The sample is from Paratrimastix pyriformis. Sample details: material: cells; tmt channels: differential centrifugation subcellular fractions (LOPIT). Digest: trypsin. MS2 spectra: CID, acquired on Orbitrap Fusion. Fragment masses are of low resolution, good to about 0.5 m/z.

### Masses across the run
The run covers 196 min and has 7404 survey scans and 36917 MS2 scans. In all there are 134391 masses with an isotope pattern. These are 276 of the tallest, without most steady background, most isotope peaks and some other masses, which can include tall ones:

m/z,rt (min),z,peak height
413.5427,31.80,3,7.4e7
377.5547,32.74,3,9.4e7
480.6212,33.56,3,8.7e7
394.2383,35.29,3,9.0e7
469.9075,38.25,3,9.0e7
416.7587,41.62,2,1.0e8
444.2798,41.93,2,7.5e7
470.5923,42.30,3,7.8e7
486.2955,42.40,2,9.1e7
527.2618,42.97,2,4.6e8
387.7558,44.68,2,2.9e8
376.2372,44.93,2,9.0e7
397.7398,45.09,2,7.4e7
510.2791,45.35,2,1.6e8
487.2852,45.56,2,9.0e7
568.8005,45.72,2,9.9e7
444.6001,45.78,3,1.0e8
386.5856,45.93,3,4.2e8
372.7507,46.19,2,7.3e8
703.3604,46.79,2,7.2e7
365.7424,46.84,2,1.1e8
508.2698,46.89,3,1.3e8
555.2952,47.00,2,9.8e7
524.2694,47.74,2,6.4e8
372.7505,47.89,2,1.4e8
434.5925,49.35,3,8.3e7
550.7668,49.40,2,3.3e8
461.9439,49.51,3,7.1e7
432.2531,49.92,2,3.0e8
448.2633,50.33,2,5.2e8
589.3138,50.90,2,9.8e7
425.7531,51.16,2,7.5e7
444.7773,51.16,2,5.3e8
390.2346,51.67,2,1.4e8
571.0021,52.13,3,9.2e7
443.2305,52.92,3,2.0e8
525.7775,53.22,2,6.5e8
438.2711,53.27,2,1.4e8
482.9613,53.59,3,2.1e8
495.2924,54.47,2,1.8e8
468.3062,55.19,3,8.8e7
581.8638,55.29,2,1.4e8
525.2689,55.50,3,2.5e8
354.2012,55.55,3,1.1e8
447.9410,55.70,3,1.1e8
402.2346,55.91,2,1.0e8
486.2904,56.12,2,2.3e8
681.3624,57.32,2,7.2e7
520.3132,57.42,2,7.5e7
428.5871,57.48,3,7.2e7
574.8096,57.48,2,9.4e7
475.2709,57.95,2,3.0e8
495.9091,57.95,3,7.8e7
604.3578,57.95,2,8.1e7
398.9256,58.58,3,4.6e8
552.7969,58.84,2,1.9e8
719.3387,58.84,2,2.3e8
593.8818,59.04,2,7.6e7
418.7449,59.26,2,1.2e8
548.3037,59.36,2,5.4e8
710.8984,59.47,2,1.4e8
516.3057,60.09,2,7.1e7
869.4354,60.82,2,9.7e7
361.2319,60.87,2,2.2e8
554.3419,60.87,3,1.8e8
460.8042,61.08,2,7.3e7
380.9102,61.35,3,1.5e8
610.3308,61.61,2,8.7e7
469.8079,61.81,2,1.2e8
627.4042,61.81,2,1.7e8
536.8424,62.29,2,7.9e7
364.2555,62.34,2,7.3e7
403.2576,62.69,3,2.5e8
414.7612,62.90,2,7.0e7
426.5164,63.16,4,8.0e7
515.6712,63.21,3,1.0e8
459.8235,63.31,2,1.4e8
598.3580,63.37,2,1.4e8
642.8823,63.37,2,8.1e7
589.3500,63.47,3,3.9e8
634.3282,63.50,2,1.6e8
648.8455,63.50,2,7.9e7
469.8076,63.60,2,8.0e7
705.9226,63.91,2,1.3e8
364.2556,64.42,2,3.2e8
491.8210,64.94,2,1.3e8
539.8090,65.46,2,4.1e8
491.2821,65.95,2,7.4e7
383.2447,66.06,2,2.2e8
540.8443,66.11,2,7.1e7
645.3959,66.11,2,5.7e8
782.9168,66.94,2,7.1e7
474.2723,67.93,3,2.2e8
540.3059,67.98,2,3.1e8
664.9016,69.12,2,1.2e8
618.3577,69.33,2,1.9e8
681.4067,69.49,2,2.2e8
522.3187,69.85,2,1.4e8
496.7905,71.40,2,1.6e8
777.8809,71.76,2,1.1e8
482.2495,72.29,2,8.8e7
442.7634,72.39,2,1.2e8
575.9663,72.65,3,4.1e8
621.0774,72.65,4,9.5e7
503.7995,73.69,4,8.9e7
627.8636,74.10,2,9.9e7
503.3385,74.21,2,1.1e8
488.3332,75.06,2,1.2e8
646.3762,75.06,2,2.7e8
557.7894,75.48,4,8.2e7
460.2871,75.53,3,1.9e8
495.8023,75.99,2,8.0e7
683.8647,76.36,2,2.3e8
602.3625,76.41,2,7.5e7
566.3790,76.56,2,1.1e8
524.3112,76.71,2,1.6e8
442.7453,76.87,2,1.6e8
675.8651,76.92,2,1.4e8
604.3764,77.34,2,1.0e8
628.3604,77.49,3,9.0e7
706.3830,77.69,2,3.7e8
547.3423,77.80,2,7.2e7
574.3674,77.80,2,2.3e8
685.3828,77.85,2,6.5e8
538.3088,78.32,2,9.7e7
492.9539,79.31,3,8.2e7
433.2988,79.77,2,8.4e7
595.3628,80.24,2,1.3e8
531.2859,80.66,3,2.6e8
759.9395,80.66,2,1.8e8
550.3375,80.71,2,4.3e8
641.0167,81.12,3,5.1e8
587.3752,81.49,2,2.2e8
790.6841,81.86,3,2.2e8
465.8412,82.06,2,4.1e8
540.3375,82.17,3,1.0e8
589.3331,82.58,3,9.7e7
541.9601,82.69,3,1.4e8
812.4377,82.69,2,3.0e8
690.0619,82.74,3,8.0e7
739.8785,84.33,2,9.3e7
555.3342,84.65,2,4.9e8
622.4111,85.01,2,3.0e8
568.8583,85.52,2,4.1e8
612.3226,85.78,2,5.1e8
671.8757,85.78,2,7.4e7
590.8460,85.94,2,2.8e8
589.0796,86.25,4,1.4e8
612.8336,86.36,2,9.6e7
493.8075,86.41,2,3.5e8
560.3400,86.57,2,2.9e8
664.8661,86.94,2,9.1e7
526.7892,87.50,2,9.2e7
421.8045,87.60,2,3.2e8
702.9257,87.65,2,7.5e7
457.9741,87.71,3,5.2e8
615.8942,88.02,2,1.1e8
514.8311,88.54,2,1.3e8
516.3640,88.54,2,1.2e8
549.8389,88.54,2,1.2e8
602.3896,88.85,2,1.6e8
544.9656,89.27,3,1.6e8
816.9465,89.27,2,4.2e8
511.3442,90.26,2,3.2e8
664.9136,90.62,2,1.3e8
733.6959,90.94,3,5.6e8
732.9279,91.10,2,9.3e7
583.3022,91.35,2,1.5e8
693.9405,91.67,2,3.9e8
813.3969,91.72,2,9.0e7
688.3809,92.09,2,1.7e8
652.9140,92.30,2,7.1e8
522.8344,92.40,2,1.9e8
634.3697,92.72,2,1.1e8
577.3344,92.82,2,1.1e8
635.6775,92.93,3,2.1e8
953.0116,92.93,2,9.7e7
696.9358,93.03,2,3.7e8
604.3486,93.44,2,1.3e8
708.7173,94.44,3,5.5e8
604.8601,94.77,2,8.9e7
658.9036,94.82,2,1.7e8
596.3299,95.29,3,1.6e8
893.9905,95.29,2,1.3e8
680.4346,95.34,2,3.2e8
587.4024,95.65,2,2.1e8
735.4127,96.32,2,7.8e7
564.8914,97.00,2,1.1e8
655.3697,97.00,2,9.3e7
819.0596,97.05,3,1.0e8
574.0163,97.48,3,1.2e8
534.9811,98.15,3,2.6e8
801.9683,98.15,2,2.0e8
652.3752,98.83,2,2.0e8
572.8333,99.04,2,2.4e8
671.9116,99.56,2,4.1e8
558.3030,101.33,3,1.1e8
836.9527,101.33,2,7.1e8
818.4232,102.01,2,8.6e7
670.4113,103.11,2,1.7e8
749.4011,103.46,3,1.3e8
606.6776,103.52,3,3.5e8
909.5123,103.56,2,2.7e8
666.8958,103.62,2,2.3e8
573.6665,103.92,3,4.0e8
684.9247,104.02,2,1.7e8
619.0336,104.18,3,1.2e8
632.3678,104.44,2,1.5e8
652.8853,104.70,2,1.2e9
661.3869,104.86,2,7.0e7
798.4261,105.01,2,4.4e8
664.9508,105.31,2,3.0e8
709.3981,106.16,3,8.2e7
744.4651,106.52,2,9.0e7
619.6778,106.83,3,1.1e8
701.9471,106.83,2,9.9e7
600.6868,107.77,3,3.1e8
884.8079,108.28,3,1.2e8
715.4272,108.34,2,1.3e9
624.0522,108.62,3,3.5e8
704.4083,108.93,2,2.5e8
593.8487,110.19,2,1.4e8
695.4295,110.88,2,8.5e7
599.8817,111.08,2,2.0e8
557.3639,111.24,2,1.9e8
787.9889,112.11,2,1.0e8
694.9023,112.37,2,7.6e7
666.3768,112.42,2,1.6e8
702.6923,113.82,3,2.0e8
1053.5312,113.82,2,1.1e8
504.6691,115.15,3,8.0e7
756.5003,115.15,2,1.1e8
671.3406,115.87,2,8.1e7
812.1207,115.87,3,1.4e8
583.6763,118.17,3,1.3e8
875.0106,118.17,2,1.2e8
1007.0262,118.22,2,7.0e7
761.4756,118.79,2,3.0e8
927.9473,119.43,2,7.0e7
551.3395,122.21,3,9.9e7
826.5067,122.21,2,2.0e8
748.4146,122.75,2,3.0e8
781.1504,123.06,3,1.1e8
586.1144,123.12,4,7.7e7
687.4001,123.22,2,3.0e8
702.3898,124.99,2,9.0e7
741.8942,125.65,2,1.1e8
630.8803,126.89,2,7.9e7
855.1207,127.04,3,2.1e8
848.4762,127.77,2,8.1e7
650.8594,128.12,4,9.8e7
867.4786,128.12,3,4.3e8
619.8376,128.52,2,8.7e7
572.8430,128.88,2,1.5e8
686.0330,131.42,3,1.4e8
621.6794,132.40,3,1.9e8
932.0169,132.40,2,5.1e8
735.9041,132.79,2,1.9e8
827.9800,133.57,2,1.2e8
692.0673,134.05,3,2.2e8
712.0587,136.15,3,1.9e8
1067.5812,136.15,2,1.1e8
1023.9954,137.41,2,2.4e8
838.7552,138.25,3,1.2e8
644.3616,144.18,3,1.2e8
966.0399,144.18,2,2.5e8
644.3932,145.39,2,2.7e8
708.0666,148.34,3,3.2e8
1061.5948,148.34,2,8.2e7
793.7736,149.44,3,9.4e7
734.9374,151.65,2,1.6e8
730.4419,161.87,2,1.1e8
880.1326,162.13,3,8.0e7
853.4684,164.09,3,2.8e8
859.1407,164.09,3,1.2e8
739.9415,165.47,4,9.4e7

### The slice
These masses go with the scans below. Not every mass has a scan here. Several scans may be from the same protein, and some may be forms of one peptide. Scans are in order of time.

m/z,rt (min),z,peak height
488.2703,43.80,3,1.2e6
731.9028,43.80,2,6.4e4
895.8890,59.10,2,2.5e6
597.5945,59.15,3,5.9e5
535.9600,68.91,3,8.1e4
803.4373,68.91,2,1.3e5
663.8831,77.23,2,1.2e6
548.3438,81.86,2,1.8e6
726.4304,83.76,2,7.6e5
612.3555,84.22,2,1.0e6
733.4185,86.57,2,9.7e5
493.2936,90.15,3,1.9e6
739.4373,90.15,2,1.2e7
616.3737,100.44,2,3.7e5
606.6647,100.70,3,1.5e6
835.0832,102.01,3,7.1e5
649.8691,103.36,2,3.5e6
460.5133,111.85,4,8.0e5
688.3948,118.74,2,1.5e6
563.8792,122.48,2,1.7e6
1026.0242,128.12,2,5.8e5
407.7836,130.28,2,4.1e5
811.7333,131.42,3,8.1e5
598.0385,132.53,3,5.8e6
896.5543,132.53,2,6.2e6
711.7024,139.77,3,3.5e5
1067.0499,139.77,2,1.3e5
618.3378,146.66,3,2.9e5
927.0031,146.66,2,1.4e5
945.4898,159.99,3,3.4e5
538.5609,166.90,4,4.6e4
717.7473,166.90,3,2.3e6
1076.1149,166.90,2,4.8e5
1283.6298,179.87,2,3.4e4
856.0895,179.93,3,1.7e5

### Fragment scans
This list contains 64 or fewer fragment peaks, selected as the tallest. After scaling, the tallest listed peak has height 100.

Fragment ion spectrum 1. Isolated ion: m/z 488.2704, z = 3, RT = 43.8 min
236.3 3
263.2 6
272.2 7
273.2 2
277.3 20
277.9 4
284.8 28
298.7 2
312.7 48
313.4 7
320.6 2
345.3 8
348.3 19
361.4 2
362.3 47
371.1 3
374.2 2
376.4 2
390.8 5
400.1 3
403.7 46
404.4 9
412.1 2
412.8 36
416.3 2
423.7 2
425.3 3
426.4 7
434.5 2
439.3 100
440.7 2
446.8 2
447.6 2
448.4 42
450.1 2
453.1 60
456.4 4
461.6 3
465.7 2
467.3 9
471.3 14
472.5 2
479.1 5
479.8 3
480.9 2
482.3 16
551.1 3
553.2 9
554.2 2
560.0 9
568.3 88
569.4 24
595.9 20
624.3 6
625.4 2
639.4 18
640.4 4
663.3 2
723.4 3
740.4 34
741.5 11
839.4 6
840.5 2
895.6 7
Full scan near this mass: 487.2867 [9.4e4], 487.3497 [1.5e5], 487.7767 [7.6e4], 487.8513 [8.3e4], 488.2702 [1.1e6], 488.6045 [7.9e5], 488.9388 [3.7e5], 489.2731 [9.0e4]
Peptide: [TMT6plex]-DAHAVTAPPGAAR - 0.99
Ion assignments: 374.2: y4, 471.3: y5 +P, 568.3: y6 +P, 284.8: y6^2, 639.4: y7 +A, 740.4: y8 +T, 839.4: y9 +V, 560.0: y12^2 +AHA, 345.3: b1 +[TMT6plex]-D, 416.3: b2 +A, 553.2: b3 +H, 277.3: b3^2, 624.3: b4 +A, 312.7: b4^2, 723.4: b5 +V, 362.3: b5^2, 412.8: b6^2 +T, 895.6: b7 +A, 448.4: b7^2, 403.7: b6-18^2, 439.3: b7-18^2, 482.3: parent-18^3, 472.5: y5 13C, 554.2: b3 13C, 569.4: y6 13C, 625.4: b4 13C, 640.4: y7 13C, 741.5: y8 13C, 840.5: y9 13C

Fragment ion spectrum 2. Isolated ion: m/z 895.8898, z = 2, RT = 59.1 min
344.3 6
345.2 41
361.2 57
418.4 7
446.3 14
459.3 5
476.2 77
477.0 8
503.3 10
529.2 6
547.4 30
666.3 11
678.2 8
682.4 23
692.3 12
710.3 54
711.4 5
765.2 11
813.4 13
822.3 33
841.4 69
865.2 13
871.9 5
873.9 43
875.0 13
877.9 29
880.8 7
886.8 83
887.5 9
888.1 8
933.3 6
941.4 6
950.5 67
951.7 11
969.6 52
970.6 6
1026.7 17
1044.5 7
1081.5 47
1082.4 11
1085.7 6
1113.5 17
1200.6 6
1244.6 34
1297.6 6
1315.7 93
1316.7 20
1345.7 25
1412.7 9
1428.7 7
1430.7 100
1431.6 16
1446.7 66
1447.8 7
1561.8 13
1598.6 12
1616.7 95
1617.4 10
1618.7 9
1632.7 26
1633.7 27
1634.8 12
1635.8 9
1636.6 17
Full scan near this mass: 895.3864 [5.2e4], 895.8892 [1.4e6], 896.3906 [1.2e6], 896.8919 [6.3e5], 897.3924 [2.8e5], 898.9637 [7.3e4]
Peptide: [TMT6plex]-DTTYMGAGSSDDADR - 0.99
Ion assignments: 361.2: y3 +ADR, 476.2: y4 +D, 822.3: y8, 950.5: y10 +GA, 1081.5: y11 +M, 1244.6: y12 +Y, 1345.7: y13 +T, 1446.7: y14 +T, 345.2: b1 +[TMT6plex]-D, 446.3: b2 +T, 547.4: b3 +T, 710.3: b4 +Y, 841.4: b5 +M, 969.6: b7 +GA, 1113.5: b9 +GS, 1200.6: b10 +S, 1315.7: b11 +D, 1430.7: b12 +D, 1616.7: b14 +AD, 344.3: y3-17, 459.3: y4-17, 933.3: y10-17, 1428.7: y14-18, 692.3: b4-18, 1297.6: b11-18, 1412.7: b12-18, 418.4: a2, 682.4: a4, 1085.7: a9, 886.8: parent-18^2, 477.0: y4 13C, 711.4: b4 13C, 970.6: b7 13C, 1082.4: y11 13C, 1316.7: b11 13C, 1431.6: b12 13C, 1447.8: y14 13C

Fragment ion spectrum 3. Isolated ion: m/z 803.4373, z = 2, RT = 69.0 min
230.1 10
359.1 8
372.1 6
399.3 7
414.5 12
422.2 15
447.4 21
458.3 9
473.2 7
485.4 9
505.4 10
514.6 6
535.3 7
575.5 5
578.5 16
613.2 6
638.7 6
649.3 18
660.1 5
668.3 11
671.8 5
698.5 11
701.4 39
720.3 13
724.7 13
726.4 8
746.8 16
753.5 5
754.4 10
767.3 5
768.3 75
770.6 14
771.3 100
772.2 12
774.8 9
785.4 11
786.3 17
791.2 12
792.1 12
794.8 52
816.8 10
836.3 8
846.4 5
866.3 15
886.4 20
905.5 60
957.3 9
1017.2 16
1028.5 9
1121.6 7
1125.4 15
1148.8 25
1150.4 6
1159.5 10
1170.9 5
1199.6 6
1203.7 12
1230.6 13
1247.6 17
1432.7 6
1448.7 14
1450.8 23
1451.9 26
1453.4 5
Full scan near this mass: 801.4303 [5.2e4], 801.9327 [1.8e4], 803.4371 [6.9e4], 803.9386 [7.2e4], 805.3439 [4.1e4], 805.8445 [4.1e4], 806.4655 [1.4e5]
Peptide: [TMT6plex]-EVQDNAAAMAK[TMT6plex] - 0.99
Ion assignments: 447.4: y2 +AK[TMT6plex], 578.5: y3 +M, 649.3: y4 +A, 720.3: y5 +A, 791.2: y6 +A, 905.5: y7 +N, 1148.8: y9 +QD, 1247.6: y10 +V, 359.1: b1 +[TMT6plex]-E, 458.3: b2 +V, 701.4: b4 +QD, 886.4: b6 +NA, 957.3: b7 +A, 1028.5: b8 +A, 1159.5: b9 +M, 1230.6: b10 +A, 794.8: parent-18^2

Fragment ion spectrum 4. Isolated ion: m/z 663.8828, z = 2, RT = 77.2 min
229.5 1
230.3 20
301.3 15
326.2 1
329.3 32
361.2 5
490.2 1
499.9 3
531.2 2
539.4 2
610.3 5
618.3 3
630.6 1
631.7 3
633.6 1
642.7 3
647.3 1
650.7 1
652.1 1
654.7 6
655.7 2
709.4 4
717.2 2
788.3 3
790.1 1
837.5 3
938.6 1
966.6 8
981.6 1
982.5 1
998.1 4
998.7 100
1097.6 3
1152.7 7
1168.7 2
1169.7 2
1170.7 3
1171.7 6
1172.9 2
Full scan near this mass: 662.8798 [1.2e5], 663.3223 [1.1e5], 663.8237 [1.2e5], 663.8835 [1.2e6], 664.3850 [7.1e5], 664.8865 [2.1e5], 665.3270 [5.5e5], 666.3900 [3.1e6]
Peptide: [TMT6plex]-VPLAVQEGER - 0.99
Ion assignments: 361.2: y3 +GER, 490.2: y4 +E, 618.3: y5 +Q, 788.3: y7 +AV, 998.7: y9 +PL, 499.9: y9^2, 329.3: b1 +[TMT6plex]-V, 539.4: b3 +PL, 610.3: b4 +A, 709.4: b5 +V, 837.5: b6 +Q, 966.6: b7 +E, 1152.7: b9 +GE, 301.3: a1

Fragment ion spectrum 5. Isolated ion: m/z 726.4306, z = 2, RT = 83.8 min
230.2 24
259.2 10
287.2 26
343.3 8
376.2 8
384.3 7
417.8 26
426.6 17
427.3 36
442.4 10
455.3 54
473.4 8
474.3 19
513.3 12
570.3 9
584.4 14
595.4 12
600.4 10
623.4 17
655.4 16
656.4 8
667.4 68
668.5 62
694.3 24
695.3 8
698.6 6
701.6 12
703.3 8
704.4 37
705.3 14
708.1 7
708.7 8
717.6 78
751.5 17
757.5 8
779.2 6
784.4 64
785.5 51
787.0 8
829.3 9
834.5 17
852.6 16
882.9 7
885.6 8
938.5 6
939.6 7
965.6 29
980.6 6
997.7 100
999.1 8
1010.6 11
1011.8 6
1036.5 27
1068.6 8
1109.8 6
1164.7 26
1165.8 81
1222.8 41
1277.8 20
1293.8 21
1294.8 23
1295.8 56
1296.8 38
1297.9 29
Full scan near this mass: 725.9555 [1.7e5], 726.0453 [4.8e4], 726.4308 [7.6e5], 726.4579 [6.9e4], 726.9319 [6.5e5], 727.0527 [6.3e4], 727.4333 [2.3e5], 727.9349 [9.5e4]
Peptide: [TMT6plex]-GPAPAQTLAQLR - 0.99
Ion assignments: 600.4: y5, 701.6: y6 +T, 997.7: y9 +PAQ, 1068.6: y10 +A, 1165.8: y11 +P, 287.2: b1 +[TMT6plex]-G, 384.3: b2 +P, 455.3: b3 +A, 623.4: b5 +PA, 751.5: b6 +Q, 852.6: b7 +T, 965.6: b8 +L, 1036.5: b9 +A, 1164.7: b10 +Q, 1277.8: b11 +L, 980.6: y9-17, 834.5: b7-18, 259.2: a1, 427.3: a3, 595.4: a5, 717.6: parent-18^2

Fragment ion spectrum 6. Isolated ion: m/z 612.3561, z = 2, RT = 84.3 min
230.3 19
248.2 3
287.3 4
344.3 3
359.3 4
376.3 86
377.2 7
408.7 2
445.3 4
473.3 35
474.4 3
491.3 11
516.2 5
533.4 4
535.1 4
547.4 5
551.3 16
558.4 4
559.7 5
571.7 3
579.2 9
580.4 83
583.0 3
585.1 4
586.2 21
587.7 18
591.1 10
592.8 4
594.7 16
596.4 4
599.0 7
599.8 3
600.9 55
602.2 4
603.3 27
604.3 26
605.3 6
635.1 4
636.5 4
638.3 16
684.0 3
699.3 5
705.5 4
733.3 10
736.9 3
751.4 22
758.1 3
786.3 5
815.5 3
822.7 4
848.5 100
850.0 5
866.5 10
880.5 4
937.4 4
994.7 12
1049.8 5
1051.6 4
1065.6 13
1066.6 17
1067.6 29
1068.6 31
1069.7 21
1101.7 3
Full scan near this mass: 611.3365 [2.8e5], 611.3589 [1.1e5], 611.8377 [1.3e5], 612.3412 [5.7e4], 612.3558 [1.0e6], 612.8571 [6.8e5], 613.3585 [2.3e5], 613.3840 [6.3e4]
Peptide: [TMT6plex]-GGELFDK[TMT6plex] - 0.99
Ion assignments: 491.3: y2 +DK[TMT6plex], 638.3: y3 +F, 751.4: y4 +L, 880.5: y5 +E, 937.4: y6 +G, 287.3: b1 +[TMT6plex]-G, 344.3: b2 +G, 473.3: b3 +E, 586.2: b4 +L, 733.3: b5 +F, 848.5: b6 +D, 445.3: a3, 376.3: y1 or y4^2, 603.3: parent-18^2, 474.4: b3 13C

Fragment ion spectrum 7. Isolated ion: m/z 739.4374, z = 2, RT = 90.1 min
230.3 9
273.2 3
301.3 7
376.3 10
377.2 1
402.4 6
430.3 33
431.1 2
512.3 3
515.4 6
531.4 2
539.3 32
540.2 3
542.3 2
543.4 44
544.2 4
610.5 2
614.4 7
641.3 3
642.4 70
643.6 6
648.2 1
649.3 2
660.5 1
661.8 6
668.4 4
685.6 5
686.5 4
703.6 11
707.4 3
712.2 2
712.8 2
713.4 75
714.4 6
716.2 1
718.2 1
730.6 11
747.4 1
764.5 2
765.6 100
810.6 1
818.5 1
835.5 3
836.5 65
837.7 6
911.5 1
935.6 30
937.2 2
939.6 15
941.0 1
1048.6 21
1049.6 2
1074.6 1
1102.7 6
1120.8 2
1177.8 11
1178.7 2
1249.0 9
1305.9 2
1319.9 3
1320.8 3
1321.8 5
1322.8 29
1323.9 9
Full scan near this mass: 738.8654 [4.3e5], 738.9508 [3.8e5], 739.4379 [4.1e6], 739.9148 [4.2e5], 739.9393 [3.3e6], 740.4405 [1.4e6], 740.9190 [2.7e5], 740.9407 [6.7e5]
Peptide: [TMT6plex]-AELVAPEYK[TMT6plex] - 0.99
Ion assignments: 376.3: y1 +K[TMT6plex], 539.3: y2 +Y, 668.4: y3 +E, 765.6: y4 +P, 836.5: y5 +A, 935.6: y6 +V, 1048.6: y7 +L, 1177.8: y8 +E, 301.3: b1 +[TMT6plex]-A, 430.3: b2 +E, 543.4: b3 +L, 642.4: b4 +V, 713.4: b5 +A, 810.6: b6 +P, 939.6: b7 +E, 1102.7: b8 +Y, 747.4: y4-18, 818.5: y5-18, 273.2: a1, 402.4: a2, 515.4: a3, 614.4: a4, 685.6: a5, 730.6: parent-18^2, 377.2: y1 13C, 431.1: b2 13C, 540.2: y2 13C, 544.2: b3 13C, 643.6: b4 13C, 714.4: b5 13C, 1049.6: y7 13C, 1178.7: y8 13C

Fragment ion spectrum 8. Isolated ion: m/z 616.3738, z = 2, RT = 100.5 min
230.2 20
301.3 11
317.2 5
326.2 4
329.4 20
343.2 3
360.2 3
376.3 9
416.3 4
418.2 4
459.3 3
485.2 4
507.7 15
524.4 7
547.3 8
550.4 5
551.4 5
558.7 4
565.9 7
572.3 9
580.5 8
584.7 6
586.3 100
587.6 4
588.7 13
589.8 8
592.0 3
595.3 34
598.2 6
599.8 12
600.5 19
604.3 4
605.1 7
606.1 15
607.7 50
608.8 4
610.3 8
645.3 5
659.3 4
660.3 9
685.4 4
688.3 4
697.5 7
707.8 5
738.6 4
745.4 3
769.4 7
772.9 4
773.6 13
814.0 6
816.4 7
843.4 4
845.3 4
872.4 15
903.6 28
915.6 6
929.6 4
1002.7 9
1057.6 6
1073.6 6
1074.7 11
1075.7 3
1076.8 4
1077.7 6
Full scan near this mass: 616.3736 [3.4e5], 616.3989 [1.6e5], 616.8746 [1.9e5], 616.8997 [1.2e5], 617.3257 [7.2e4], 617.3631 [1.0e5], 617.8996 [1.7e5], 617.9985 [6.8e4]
Peptide: no peptide assigned

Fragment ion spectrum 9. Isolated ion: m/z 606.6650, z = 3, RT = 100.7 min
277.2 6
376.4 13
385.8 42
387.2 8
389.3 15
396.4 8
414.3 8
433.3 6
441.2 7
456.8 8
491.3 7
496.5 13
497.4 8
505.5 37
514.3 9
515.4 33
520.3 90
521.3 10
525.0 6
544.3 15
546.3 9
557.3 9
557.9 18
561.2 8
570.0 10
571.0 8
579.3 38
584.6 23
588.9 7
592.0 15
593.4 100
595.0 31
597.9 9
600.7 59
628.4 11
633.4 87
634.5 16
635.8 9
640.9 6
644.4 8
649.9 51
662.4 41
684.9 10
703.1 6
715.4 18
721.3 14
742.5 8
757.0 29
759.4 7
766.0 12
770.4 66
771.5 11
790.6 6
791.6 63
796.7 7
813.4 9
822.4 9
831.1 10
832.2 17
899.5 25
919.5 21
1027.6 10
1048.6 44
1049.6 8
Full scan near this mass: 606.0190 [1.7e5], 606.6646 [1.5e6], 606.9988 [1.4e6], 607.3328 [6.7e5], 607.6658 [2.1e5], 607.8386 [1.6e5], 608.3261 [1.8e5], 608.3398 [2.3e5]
Peptide: [TMT6plex]-ALTFEQEHLMTLR - 0.99
Ion assignments: 389.3: y3 +TLR, 520.3: y4 +M, 633.4: y5 +L, 770.4: y6 +H, 385.8: y6^2, 899.5: y7 +E, 1027.6: y8 +Q, 514.3: y8^2, 579.3: y9^2 +E, 703.1: y11^2 +TF, 759.4: y12^2 +L, 414.3: b2 +[TMT6plex]-AL, 515.4: b3 +T, 662.4: b4 +F, 791.6: b5 +E, 919.5: b6 +Q, 1048.6: b7 +E, 525.0: b7^2, 593.4: b8^2 +H, 649.9: b9^2 +L, 715.4: b10^2 +M, 766.0: b11^2 +T, 822.4: b12^2 +L, 441.2: y7-18^2, 570.0: y9-18^2, 644.4: b4-18, 584.6: b8-18^2, 640.9: b9-18^2, 757.0: b11-18^2, 813.4: b12-18^2, 600.7: parent-18^3, 521.3: y4 13C, 771.5: y6 13C, 1049.6: b7 13C

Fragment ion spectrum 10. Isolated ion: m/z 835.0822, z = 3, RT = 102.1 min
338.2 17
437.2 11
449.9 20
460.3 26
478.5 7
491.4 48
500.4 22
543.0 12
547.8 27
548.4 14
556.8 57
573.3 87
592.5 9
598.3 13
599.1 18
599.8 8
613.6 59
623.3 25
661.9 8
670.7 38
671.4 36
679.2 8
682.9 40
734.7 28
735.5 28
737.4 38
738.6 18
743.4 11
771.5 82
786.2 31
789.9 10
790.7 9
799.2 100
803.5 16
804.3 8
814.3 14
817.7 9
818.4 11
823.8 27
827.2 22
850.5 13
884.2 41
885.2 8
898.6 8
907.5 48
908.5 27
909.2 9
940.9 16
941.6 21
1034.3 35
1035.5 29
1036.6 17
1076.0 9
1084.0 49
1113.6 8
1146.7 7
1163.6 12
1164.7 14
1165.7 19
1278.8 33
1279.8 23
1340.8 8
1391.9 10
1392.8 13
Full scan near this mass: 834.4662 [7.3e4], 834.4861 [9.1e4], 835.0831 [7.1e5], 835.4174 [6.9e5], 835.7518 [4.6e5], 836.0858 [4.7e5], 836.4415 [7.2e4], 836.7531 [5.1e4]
Peptide: [TMT6plex]-C[Carbamidomethyl]AHGQDTLIDQQGINWVYR - 0.99
Ion assignments: 338.2: y2 +YR, 437.2: y3 +V, 623.3: y4 +W, 737.4: y5 +N, 850.5: y6 +I, 907.5: y7 +G, 1163.6: y9 +QQ, 1278.8: y10 +D, 803.5: y13^2 +TLI, 598.3: b3 +[TMT6plex]-C[Carbamidomethyl]AH, 449.9: b6^2 +GQD, 500.4: b7^2 +T, 556.8: b8^2 +L, 613.6: b9^2 +I, 670.7: b10^2 +D, 734.7: b11^2 +Q, 799.2: b12^2 +Q, 884.2: b14^2 +GI, 940.9: b15^2 +N, 1034.3: b16^2 +W, 1084.0: b17^2 +V, 1146.7: y9-17, 661.9: b10-18^2, 789.9: b12-18^2, 818.4: b13-18^2, 908.5: y7 13C, 1279.8: y10 13C

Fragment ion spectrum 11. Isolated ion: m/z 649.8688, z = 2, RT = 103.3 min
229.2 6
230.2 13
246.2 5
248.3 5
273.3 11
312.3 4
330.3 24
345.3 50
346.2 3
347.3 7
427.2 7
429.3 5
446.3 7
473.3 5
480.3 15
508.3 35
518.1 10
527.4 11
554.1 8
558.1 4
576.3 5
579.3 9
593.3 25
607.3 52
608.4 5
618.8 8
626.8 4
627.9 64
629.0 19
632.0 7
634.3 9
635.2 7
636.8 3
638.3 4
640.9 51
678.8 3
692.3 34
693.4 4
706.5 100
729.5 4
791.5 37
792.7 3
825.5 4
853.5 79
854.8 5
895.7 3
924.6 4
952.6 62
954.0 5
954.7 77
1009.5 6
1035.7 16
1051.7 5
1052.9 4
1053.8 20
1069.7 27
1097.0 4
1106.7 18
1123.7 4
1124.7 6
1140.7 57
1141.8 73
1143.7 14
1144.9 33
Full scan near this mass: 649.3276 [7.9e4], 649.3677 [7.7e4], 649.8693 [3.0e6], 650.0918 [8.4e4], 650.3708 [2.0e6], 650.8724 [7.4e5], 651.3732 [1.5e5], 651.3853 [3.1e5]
Peptide: [TMT6plex]-DYVVFVTAR - 0.99
Ion assignments: 246.2: y2 +AR, 347.3: y3 +T, 446.3: y4 +V, 593.3: y5 +F, 692.3: y6 +V, 791.5: y7 +V, 954.7: y8 +Y, 345.3: b1 +[TMT6plex]-D, 508.3: b2 +Y, 607.3: b3 +V, 706.5: b4 +V, 853.5: b5 +F, 952.6: b6 +V, 1053.8: b7 +T, 1124.7: b8 +A, 229.2: y2-17, 330.3: y3-17, 429.3: y4-17, 576.3: y5-17, 1035.7: b7-18, 1106.7: b8-18, 480.3: a2, 579.3: a3, 825.5: a5, 924.6: a6, 640.9: parent-18^2, 608.4: b3 13C, 693.4: y6 13C, 792.7: y7 13C

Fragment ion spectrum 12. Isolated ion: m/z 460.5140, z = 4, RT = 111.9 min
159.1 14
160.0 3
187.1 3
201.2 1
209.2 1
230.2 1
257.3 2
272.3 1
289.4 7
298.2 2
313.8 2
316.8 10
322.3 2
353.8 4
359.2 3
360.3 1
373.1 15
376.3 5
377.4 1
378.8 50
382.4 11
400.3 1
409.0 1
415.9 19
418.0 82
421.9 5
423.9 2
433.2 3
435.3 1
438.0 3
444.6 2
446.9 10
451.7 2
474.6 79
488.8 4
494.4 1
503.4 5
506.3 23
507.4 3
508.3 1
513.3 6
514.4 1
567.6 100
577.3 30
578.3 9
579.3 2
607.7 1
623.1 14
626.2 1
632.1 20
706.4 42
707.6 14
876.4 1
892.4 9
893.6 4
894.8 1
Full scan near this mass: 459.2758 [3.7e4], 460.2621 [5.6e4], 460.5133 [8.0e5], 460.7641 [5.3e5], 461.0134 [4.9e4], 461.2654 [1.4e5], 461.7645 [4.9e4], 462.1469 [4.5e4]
Peptide: [TMT6plex]-EFAEWIAHLHK[TMT6plex] - 0.99
Ion assignments: 376.3: y1 +K[TMT6plex], 513.3: y2 +H, 257.3: y2^2, 382.4: y4^2 +HL, 418.0: y5^2 +A, 474.6: y6^2 +I, 316.8: y6^3, 567.6: y7^2 +W, 378.8: y7^3, 632.1: y8^2 +E, 421.9: y8^3, 359.2: b1 +[TMT6plex]-E, 506.3: b2 +F, 577.3: b3 +A, 706.4: b4 +E, 892.4: b5 +W, 446.9: b5^2, 503.4: b6^2 +I, 623.1: y8-18^2, 415.9: y8-18^3 or y8-17^3, 159.1: imm. W, 360.3: b1 13C, 377.4: y1 13C, 507.4: b2 13C, 514.4: y2 13C, 578.3: b3 13C, 893.6: b5 13C

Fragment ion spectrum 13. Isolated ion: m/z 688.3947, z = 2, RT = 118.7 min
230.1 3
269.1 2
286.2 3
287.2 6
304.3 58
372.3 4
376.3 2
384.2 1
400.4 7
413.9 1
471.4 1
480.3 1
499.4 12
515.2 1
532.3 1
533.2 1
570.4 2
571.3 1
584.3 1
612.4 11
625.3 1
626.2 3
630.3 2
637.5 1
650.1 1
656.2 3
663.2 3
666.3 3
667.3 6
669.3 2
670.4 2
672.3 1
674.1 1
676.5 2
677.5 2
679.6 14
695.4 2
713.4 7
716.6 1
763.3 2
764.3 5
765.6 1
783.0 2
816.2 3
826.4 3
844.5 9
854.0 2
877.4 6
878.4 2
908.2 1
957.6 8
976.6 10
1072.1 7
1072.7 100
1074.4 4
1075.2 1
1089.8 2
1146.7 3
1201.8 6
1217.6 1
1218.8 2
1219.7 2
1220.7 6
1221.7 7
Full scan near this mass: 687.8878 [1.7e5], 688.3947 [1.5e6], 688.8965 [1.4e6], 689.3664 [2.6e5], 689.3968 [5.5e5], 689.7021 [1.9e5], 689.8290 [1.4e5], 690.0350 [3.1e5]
Peptide: [TMT6plex]-GIVITMLDER - 0.99
Ion assignments: 304.3: y2 +ER, 663.2: y5 +MLD, 764.3: y6 +T, 877.4: y7 +I, 976.6: y8 +V, 1089.8: y9 +I, 400.4: b2 +[TMT6plex]-GI, 499.4: b3 +V, 612.4: b4 +I, 713.4: b5 +T, 844.5: b6 +M, 957.6: b7 +L, 1072.7: b8 +D, 1201.8: b9 +E, 286.2: y2-18, 695.4: b5-18, 826.4: b6-18, 372.3: a2, 679.6: parent-18^2, 878.4: y7 13C

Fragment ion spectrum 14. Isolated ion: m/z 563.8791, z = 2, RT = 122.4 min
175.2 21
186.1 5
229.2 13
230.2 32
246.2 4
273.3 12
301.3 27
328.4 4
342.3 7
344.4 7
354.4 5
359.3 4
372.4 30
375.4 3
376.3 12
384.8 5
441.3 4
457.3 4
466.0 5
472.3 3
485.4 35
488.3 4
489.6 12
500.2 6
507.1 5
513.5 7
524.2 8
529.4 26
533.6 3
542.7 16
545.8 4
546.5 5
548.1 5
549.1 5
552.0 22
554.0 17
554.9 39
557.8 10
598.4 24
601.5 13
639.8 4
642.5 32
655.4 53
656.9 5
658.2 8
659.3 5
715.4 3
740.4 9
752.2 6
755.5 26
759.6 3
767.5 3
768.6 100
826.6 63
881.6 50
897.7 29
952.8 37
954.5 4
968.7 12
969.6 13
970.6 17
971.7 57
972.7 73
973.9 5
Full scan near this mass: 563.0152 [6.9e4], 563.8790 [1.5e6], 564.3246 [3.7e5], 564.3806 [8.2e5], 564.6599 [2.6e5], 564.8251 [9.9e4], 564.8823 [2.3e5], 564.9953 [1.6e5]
Peptide: [TMT6plex]-AALLGLIAR - 0.99
Ion assignments: 175.2: y1 +R, 246.2: y2 +A, 359.3: y3 +I, 529.4: y5 +GL, 642.5: y6 +L, 755.5: y7 +L, 826.6: y8 +A, 301.3: b1 +[TMT6plex]-A, 372.4: b2 +A, 485.4: b3 +L, 598.4: b4 +L, 655.4: b5 +G, 768.6: b6 +L, 881.6: b7 +I, 952.8: b8 +A, 229.2: y2-17, 342.3: y3-17, 354.4: b2-18, 273.3: a1, 344.4: a2, 457.3: a3, 554.9: parent-18^2

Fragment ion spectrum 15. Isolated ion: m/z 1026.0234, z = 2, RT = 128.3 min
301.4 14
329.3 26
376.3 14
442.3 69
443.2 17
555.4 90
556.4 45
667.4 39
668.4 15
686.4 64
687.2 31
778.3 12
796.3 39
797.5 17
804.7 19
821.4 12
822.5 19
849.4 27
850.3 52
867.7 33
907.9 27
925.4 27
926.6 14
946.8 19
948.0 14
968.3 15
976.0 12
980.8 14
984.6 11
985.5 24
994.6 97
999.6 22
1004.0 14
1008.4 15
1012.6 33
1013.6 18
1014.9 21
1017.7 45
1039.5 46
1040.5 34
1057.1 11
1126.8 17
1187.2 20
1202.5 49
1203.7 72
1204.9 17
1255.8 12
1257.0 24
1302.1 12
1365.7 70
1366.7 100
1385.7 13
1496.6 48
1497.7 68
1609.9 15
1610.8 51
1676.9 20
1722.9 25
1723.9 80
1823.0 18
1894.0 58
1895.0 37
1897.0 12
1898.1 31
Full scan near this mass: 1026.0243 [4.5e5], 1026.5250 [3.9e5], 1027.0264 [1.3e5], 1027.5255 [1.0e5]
Peptide: [TMT6plex]-VLLMYYNEEC[Carbamidomethyl]MK[TMT6plex] - 0.99
Ion assignments: 376.3: y1 +K[TMT6plex], 667.4: y3 +C[Carbamidomethyl]M, 796.3: y4 +E, 925.4: y5 +E, 1039.5: y6 +N, 1202.5: y7 +Y, 1365.7: y8 +Y, 1496.6: y9 +M, 1609.9: y10 +L, 1722.9: y11 +L, 329.3: b1 +[TMT6plex]-V, 442.3: b2 +L, 555.4: b3 +L, 686.4: b4 +M, 849.4: b5 +Y, 1012.6: b6 +Y, 778.3: y4-18, 994.6: b6-18, 1366.7: b9-18, 821.4: a5, 984.6: a6, 443.2: b2 13C, 556.4: b3 13C, 687.2: b4 13C, 926.6: y5 13C, 1013.6: b6 13C, 1040.5: y6 13C

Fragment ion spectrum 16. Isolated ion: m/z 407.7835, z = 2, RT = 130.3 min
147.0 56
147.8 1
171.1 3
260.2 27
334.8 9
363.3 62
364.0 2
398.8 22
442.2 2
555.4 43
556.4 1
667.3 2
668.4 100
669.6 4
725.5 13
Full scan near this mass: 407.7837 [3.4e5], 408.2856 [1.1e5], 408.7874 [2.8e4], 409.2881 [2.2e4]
Peptide: no reliable match

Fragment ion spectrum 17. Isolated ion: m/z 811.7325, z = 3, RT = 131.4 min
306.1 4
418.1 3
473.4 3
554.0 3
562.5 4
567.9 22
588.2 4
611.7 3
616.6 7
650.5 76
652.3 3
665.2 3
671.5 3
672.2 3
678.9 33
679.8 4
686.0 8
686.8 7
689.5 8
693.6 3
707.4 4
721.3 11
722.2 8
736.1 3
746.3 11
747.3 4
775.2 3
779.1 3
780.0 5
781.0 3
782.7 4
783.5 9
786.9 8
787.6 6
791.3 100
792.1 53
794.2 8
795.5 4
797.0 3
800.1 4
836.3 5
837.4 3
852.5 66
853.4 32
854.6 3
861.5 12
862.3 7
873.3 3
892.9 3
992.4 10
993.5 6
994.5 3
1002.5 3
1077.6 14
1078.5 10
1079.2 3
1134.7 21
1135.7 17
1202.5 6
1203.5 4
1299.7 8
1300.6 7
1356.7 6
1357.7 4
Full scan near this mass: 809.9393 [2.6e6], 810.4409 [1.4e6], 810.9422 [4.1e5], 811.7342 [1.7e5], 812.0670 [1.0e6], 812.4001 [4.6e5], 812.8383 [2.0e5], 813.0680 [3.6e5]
Peptide: [TMT6plex]-VMQTYPQGPPLMDPVEDMR - 0.99
Ion assignments: 306.1: y2 +MR, 746.3: y6, 861.5: y7 +D, 992.4: y8 +M, 1202.5: y10 +PL, 1299.7: y11 +P, 650.5: y11^2, 1356.7: y12 +G, 678.9: y12^2, 791.3: y14^2 +PQ, 689.5: b4, 852.5: b5 +Y, 1077.6: b7 +PQ, 1134.7: b8 +G, 567.9: b8^2, 616.6: b9^2 +P, 721.3: b11^2 +PL, 786.9: b12^2 +M, 671.5: b4-18, 747.3: y6 13C, 853.4: b5 13C, 862.3: y7 13C, 993.5: y8 13C, 1078.5: b7 13C, 1135.7: b8 13C, 1203.5: y10 13C, 1300.6: y11 13C, 1357.7: y12 13C

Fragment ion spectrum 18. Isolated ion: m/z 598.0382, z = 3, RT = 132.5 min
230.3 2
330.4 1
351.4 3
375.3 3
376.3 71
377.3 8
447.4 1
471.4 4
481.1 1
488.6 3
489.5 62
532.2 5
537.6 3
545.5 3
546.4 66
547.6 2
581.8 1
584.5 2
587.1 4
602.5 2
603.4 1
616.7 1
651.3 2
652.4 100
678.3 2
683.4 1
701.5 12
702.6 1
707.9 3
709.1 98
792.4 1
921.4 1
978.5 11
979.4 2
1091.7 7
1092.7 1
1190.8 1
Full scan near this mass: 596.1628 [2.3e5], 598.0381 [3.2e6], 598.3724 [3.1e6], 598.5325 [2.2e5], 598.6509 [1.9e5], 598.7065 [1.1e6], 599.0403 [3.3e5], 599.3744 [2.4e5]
Peptide: [TMT6plex]-FTTVNEGIVLLK[TMT6plex] - 0.99
Ion assignments: 376.3: y1 +K[TMT6plex], 489.5: y2 +L, 701.5: y4 +VL, 351.4: y4^2, 978.5: b7, 1091.7: b8 +I, 546.4: b8^2, 652.4: b10^2 +VL, 471.4: y2-18, 537.6: b8-18^2, 587.1: b9-18^2, 702.6: y4 13C, 979.4: b7 13C, 1092.7: b8 13C

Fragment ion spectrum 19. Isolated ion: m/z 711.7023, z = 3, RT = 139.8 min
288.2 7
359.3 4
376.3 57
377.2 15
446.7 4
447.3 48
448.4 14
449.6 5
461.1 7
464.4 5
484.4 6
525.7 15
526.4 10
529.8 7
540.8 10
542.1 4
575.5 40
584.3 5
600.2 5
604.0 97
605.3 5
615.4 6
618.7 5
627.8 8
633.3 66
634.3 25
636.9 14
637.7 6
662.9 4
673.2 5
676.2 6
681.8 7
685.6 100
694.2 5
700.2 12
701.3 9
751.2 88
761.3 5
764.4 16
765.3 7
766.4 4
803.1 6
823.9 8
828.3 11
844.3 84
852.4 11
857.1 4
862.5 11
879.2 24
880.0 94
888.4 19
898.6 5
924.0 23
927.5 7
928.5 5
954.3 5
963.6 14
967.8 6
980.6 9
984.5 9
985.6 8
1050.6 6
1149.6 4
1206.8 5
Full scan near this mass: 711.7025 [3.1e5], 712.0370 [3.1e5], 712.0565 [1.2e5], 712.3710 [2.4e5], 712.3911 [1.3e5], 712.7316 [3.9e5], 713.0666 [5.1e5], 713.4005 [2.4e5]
Peptide: [TMT6plex]-SFSPAMAEVGYMWAK[TMT6plex] - 0.99
Ion assignments: 376.3: y1 +K[TMT6plex], 447.3: y2 +A, 633.3: y3 +W, 764.4: y4 +M, 927.5: y5 +Y, 984.5: y6 +G, 1050.6: b8, 525.7: b8^2, 1149.6: b9 +V, 575.5: b9^2, 604.0: b10^2 +G, 685.6: b11^2 +Y, 751.2: b12^2 +M, 844.3: b13^2 +W, 879.2: b14^2 +A, 359.3: y1-17, 615.4: y3-18, 377.2: y1 13C, 448.4: y2 13C, 634.3: y3 13C, 765.3: y4 13C

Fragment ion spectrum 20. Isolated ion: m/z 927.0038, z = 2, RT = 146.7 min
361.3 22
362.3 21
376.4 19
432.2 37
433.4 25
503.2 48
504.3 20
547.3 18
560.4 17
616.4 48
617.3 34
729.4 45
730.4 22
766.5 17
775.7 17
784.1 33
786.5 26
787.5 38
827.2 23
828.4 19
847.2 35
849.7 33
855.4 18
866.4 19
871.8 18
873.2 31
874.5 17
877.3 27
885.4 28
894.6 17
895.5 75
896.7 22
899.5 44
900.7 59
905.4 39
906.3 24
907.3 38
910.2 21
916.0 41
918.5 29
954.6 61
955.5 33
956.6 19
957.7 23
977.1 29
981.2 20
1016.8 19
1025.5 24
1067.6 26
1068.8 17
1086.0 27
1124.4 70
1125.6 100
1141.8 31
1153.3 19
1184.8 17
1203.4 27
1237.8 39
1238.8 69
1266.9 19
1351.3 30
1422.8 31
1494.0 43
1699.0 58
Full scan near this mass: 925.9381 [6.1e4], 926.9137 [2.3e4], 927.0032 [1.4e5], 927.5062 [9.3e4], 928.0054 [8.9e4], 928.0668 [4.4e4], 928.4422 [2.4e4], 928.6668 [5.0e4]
Peptide: [TMT6plex]-MAALLGLGLAYC[Carbamidomethyl]GTGR - 0.99
Ion assignments: 784.1: y7, 954.6: y9 +GL, 1067.6: y10 +L, 1124.4: y11 +G, 361.3: b1 +[TMT6plex]-M, 432.2: b2 +A, 503.2: b3 +A, 616.4: b4 +L, 729.4: b5 +L, 786.5: b6 +G, 899.5: b7 +L, 504.3: b3 13C, 730.4: b5 13C, 955.5: y9 13C, 1068.8: y10 13C

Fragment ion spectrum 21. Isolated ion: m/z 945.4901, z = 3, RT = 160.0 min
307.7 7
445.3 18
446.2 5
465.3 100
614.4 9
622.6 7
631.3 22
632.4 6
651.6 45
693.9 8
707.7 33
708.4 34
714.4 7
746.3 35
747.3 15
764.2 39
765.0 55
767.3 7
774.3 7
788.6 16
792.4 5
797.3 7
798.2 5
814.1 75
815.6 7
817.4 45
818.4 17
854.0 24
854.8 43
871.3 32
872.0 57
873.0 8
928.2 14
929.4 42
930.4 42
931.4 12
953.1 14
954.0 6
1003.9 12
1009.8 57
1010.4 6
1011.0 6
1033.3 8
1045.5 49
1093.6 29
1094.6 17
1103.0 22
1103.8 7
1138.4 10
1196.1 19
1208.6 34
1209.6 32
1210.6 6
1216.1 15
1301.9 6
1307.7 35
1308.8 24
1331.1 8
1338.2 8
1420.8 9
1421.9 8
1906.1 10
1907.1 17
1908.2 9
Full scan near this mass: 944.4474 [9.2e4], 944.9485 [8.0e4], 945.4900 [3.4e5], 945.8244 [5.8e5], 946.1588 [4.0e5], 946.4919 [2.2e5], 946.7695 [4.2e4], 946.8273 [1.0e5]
Peptide: [TMT6plex]-IRDEADPAFGLLVDYLADADNGVR - 0.99
Ion assignments: 445.3: y4, 631.3: y6 +AD, 746.3: y7 +D, 817.4: y8 +A, 930.4: y9 +L, 1093.6: y10 +Y, 1208.6: y11 +D, 1307.7: y12 +V, 1420.8: y13 +L, 767.3: y14^2 +L, 1906.1: y18, 1011.0: y19^2 +D, 614.4: b3 +[TMT6plex]-IRD, 307.7: b3^2, 929.4: b6 +EAD, 465.3: b6^2, 651.6: b10^2, 707.7: b11^2 +L, 764.2: b12^2 +L, 814.1: b13^2 +V, 872.0: b14^2 +D, 953.1: b15^2 +Y, 1009.8: b16^2 +L, 1045.5: b17^2 +A, 1138.4: b19^2 +DA, 1331.1: b23^2, 797.3: b5-17, 1103.0: b18^2 or y21-17^2, 446.2: y4 13C, 632.4: y6 13C, 747.3: y7 13C, 818.4: y8 13C, 931.4: y9 13C, 1094.6: y10 13C, 1209.6: y11 13C, 1308.8: y12 13C, 1421.9: y13 13C

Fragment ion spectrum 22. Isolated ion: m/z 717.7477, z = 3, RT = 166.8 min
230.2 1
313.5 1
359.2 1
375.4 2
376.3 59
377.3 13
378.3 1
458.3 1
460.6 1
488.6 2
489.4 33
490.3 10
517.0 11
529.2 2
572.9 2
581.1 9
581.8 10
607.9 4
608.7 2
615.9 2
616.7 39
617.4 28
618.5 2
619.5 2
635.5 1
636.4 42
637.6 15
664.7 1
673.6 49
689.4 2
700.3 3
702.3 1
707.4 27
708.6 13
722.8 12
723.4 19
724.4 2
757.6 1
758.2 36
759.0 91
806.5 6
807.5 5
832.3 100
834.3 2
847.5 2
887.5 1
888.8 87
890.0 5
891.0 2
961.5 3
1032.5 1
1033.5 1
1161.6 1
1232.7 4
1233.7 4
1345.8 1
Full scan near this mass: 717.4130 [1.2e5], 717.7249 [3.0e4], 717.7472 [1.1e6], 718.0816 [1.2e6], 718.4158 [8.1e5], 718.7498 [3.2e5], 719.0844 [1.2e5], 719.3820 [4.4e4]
Peptide: [TMT6plex]-DIAGGGFNAEALVAFLK[TMT6plex] - 0.99
Ion assignments: 376.3: y1 +K[TMT6plex], 489.4: y2 +L, 636.4: y3 +F, 707.4: y4 +A, 806.5: y5 +V, 458.3: b2 +[TMT6plex]-DI, 700.3: b6, 961.5: b8 +FN, 1032.5: b9 +A, 517.0: b9^2, 1161.6: b10 +E, 581.8: b10^2, 1232.7: b11 +A, 616.7: b11^2, 673.6: b12^2 +L, 722.8: b13^2 +V, 758.2: b14^2 +A, 832.3: b15^2 +F, 888.8: b16^2 +L, 689.4: y4-18, 607.9: b11-18^2, 377.3: y1 13C, 490.3: y2 13C, 708.6: y4 13C, 1033.5: b9 13C, 1233.7: b11 13C

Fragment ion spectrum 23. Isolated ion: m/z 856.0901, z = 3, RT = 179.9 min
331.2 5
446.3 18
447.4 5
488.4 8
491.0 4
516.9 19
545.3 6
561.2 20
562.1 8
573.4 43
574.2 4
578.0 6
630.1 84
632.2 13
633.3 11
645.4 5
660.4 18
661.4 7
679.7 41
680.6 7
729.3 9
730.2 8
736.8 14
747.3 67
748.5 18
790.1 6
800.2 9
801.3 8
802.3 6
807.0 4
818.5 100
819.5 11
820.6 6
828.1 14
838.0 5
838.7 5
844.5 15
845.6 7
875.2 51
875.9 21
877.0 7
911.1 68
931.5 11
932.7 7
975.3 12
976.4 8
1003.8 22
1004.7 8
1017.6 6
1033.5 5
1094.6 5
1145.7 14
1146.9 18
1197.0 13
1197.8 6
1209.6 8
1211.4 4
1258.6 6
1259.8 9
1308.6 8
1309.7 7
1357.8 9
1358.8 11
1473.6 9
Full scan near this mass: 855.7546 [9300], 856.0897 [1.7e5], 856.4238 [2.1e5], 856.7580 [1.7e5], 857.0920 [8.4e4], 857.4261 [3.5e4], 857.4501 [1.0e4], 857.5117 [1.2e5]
Against scan 21, this peptide measures about 268.20 Da lighter. Moved by the same mass, divided by the ion's charge: that scan's b11^2 to 573.4 (b9^2 here), b12^2 to 630.1 (b10^2 here), b13^2 to 679.7 (b11^2 here), b16^2 to 875.2 (b14^2 here), b23^2 to 1197.0 (b21^2 here).
Peptide: [TMT6plex]-DEADPAFGLLVDYLADADN[Deamidated]GVR - 0.95
Ion assignments: 331.2: y3 +GVR, 446.3: y4 +N[Deamidated], 561.2: y5 +D, 632.2: y6 +A, 747.3: y7 +D, 931.5: y9 +LA, 1094.6: y10 +Y, 1209.6: y11 +D, 1308.6: y12 +V, 545.3: b3 +[TMT6plex]-DEA, 660.4: b4 +D, 975.3: b7 +PAF, 516.9: b8^2 +G, 1145.7: b9 +L, 573.4: b9^2, 1258.6: b10 +L, 630.1: b10^2, 1357.8: b11 +V, 679.7: b11^2, 736.8: b12^2 +D, 875.2: b14^2 +YL, 1003.8: b17^2 +ADA, 1146.9: b20^2 +DN[Deamidated]G, 1197.0: b21^2 +V, 729.3: y7-18 or a5, 800.2: y8-18 or a6, 818.5: b13^2 or y8, 447.4: y4 13C, 562.1: y5 13C, 661.4: b4 13C, 976.4: b7 13C, 1309.7: y12 13C

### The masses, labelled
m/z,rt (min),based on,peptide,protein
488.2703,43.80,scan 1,[TMT6plex]-DAHAVTAPPGAAR,26S proteasome non-ATPase regulatory subunit 2 (A0ABQ8UAF9)
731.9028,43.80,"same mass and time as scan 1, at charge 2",[TMT6plex]-DAHAVTAPPGAAR,26S proteasome non-ATPase regulatory subunit 2 (A0ABQ8UAF9)
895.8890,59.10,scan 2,[TMT6plex]-DTTYMGAGSSDDADR,Peptidase M8 (A0ABQ8UJ98)
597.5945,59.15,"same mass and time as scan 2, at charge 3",[TMT6plex]-DTTYMGAGSSDDADR,Peptidase M8 (A0ABQ8UJ98)
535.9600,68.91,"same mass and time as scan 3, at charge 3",[TMT6plex]-EVQDNAAAMAK[TMT6plex],ATP-dependent RNA helicase DOB1 (A0ABQ8UNS2)
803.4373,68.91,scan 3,[TMT6plex]-EVQDNAAAMAK[TMT6plex],ATP-dependent RNA helicase DOB1 (A0ABQ8UNS2)
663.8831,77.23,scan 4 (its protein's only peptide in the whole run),[TMT6plex]-VPLAVQEGER,Fungal-type protein kinase domain-containing protein (A0ABQ8U371) (rests on one peptide)
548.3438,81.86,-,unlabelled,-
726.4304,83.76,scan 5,[TMT6plex]-GPAPAQTLAQLR,CBL-interacting serine/threonine-protein kinase 15 (A0ABQ8UP48)
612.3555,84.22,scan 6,[TMT6plex]-GGELFDK[TMT6plex],CBL-interacting serine/threonine-protein kinase 15 (A0ABQ8UP48)
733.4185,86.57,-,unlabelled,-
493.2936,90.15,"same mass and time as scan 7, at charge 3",[TMT6plex]-AELVAPEYK[TMT6plex],26S proteasome non-ATPase regulatory subunit 2 (A0ABQ8UAF9)
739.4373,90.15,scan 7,[TMT6plex]-AELVAPEYK[TMT6plex],26S proteasome non-ATPase regulatory subunit 2 (A0ABQ8UAF9)
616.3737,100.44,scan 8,unlabelled,-
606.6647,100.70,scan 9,[TMT6plex]-ALTFEQEHLMTLR,Ribosomal protein L35 (A0ABQ8UV86)
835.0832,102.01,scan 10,[TMT6plex]-C[Carbamidomethyl]AHGQDTLIDQQGINWVYR,26S proteasome non-ATPase regulatory subunit 2 (A0ABQ8UAF9)
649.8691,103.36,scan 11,[TMT6plex]-DYVVFVTAR,Peptidase M8 (A0ABQ8UJ98)
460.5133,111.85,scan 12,[TMT6plex]-EFAEWIAHLHK[TMT6plex],ATP-dependent RNA helicase DOB1 (A0ABQ8UNS2)
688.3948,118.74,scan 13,[TMT6plex]-GIVITMLDER,ATP-dependent RNA helicase DOB1 (A0ABQ8UNS2)
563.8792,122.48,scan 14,[TMT6plex]-AALLGLIAR,ATP-dependent RNA helicase DOB1 (A0ABQ8UNS2)
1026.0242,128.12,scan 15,[TMT6plex]-VLLMYYNEEC[Carbamidomethyl]MK[TMT6plex],protein disulfide-isomerase (A0ABQ8UVN5)
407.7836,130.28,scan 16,unlabelled,-
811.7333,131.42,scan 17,[TMT6plex]-VMQTYPQGPPLMDPVEDMR,ATP-dependent RNA helicase DOB1 (A0ABQ8UNS2)
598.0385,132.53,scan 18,[TMT6plex]-FTTVNEGIVLLK[TMT6plex],26S proteasome non-ATPase regulatory subunit 2 (A0ABQ8UAF9)
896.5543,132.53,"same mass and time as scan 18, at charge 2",[TMT6plex]-FTTVNEGIVLLK[TMT6plex],26S proteasome non-ATPase regulatory subunit 2 (A0ABQ8UAF9)
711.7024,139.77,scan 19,[TMT6plex]-SFSPAMAEVGYMWAK[TMT6plex],ATP-dependent RNA helicase DOB1 (A0ABQ8UNS2)
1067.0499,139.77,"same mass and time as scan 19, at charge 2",[TMT6plex]-SFSPAMAEVGYMWAK[TMT6plex],ATP-dependent RNA helicase DOB1 (A0ABQ8UNS2)
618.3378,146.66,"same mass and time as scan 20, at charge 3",[TMT6plex]-MAALLGLGLAYC[Carbamidomethyl]GTGR,26S proteasome non-ATPase regulatory subunit 2 (A0ABQ8UAF9)
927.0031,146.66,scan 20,[TMT6plex]-MAALLGLGLAYC[Carbamidomethyl]GTGR,26S proteasome non-ATPase regulatory subunit 2 (A0ABQ8UAF9)
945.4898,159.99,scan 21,[TMT6plex]-IRDEADPAFGLLVDYLADADNGVR,26S proteasome non-ATPase regulatory subunit 2 (A0ABQ8UAF9)
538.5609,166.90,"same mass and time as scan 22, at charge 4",[TMT6plex]-DIAGGGFNAEALVAFLK[TMT6plex],protein disulfide-isomerase (A0ABQ8UVN5)
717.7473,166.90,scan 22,[TMT6plex]-DIAGGGFNAEALVAFLK[TMT6plex],protein disulfide-isomerase (A0ABQ8UVN5)
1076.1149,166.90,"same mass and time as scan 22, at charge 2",[TMT6plex]-DIAGGGFNAEALVAFLK[TMT6plex],protein disulfide-isomerase (A0ABQ8UVN5)
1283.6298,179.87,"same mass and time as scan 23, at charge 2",[TMT6plex]-DEADPAFGLLVDYLADADN[Deamidated]GVR,26S proteasome non-ATPase regulatory subunit 2 (A0ABQ8UAF9)
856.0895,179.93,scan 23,[TMT6plex]-DEADPAFGLLVDYLADADN[Deamidated]GVR,26S proteasome non-ATPase regulatory subunit 2 (A0ABQ8UAF9)

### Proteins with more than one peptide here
- Scans 1, 7, 10, 18, 20, 21 and 23: 7 peptides of 26S proteasome non-ATPase regulatory subunit 2 (PAPYR_8540, A0ABQ8UAF9). These scans cover residues 147-159, 178-196, 249-288, 834-842 and 844-855 of its 916 residues.
- Scans 2 and 11: 2 peptides of Peptidase M8 (PAPYR_7161, A0ABQ8UJ98). These scans cover residues 68-82 and 183-191 of its 1233 residues.
- Scans 3, 12, 13, 14, 17 and 19: 6 peptides of ATP-dependent RNA helicase DOB1 (PAPYR_3085, A0ABQ8UNS2). These scans cover residues 246-256, 353-363, 530-539, 635-643, 915-933 and 1110-1124 of its 1206 residues.
- Scans 5 and 6: 2 peptides of CBL-interacting serine/threonine-protein kinase 15 (PAPYR_2777, A0ABQ8UP48). These scans cover residues 110-116 and 408-419 of its 515 residues.
- Scans 15 and 22: 2 peptides of protein disulfide-isomerase (PAPYR_2003, A0ABQ8UVN5). These scans cover residues 58-69 and 131-147 of its 505 residues.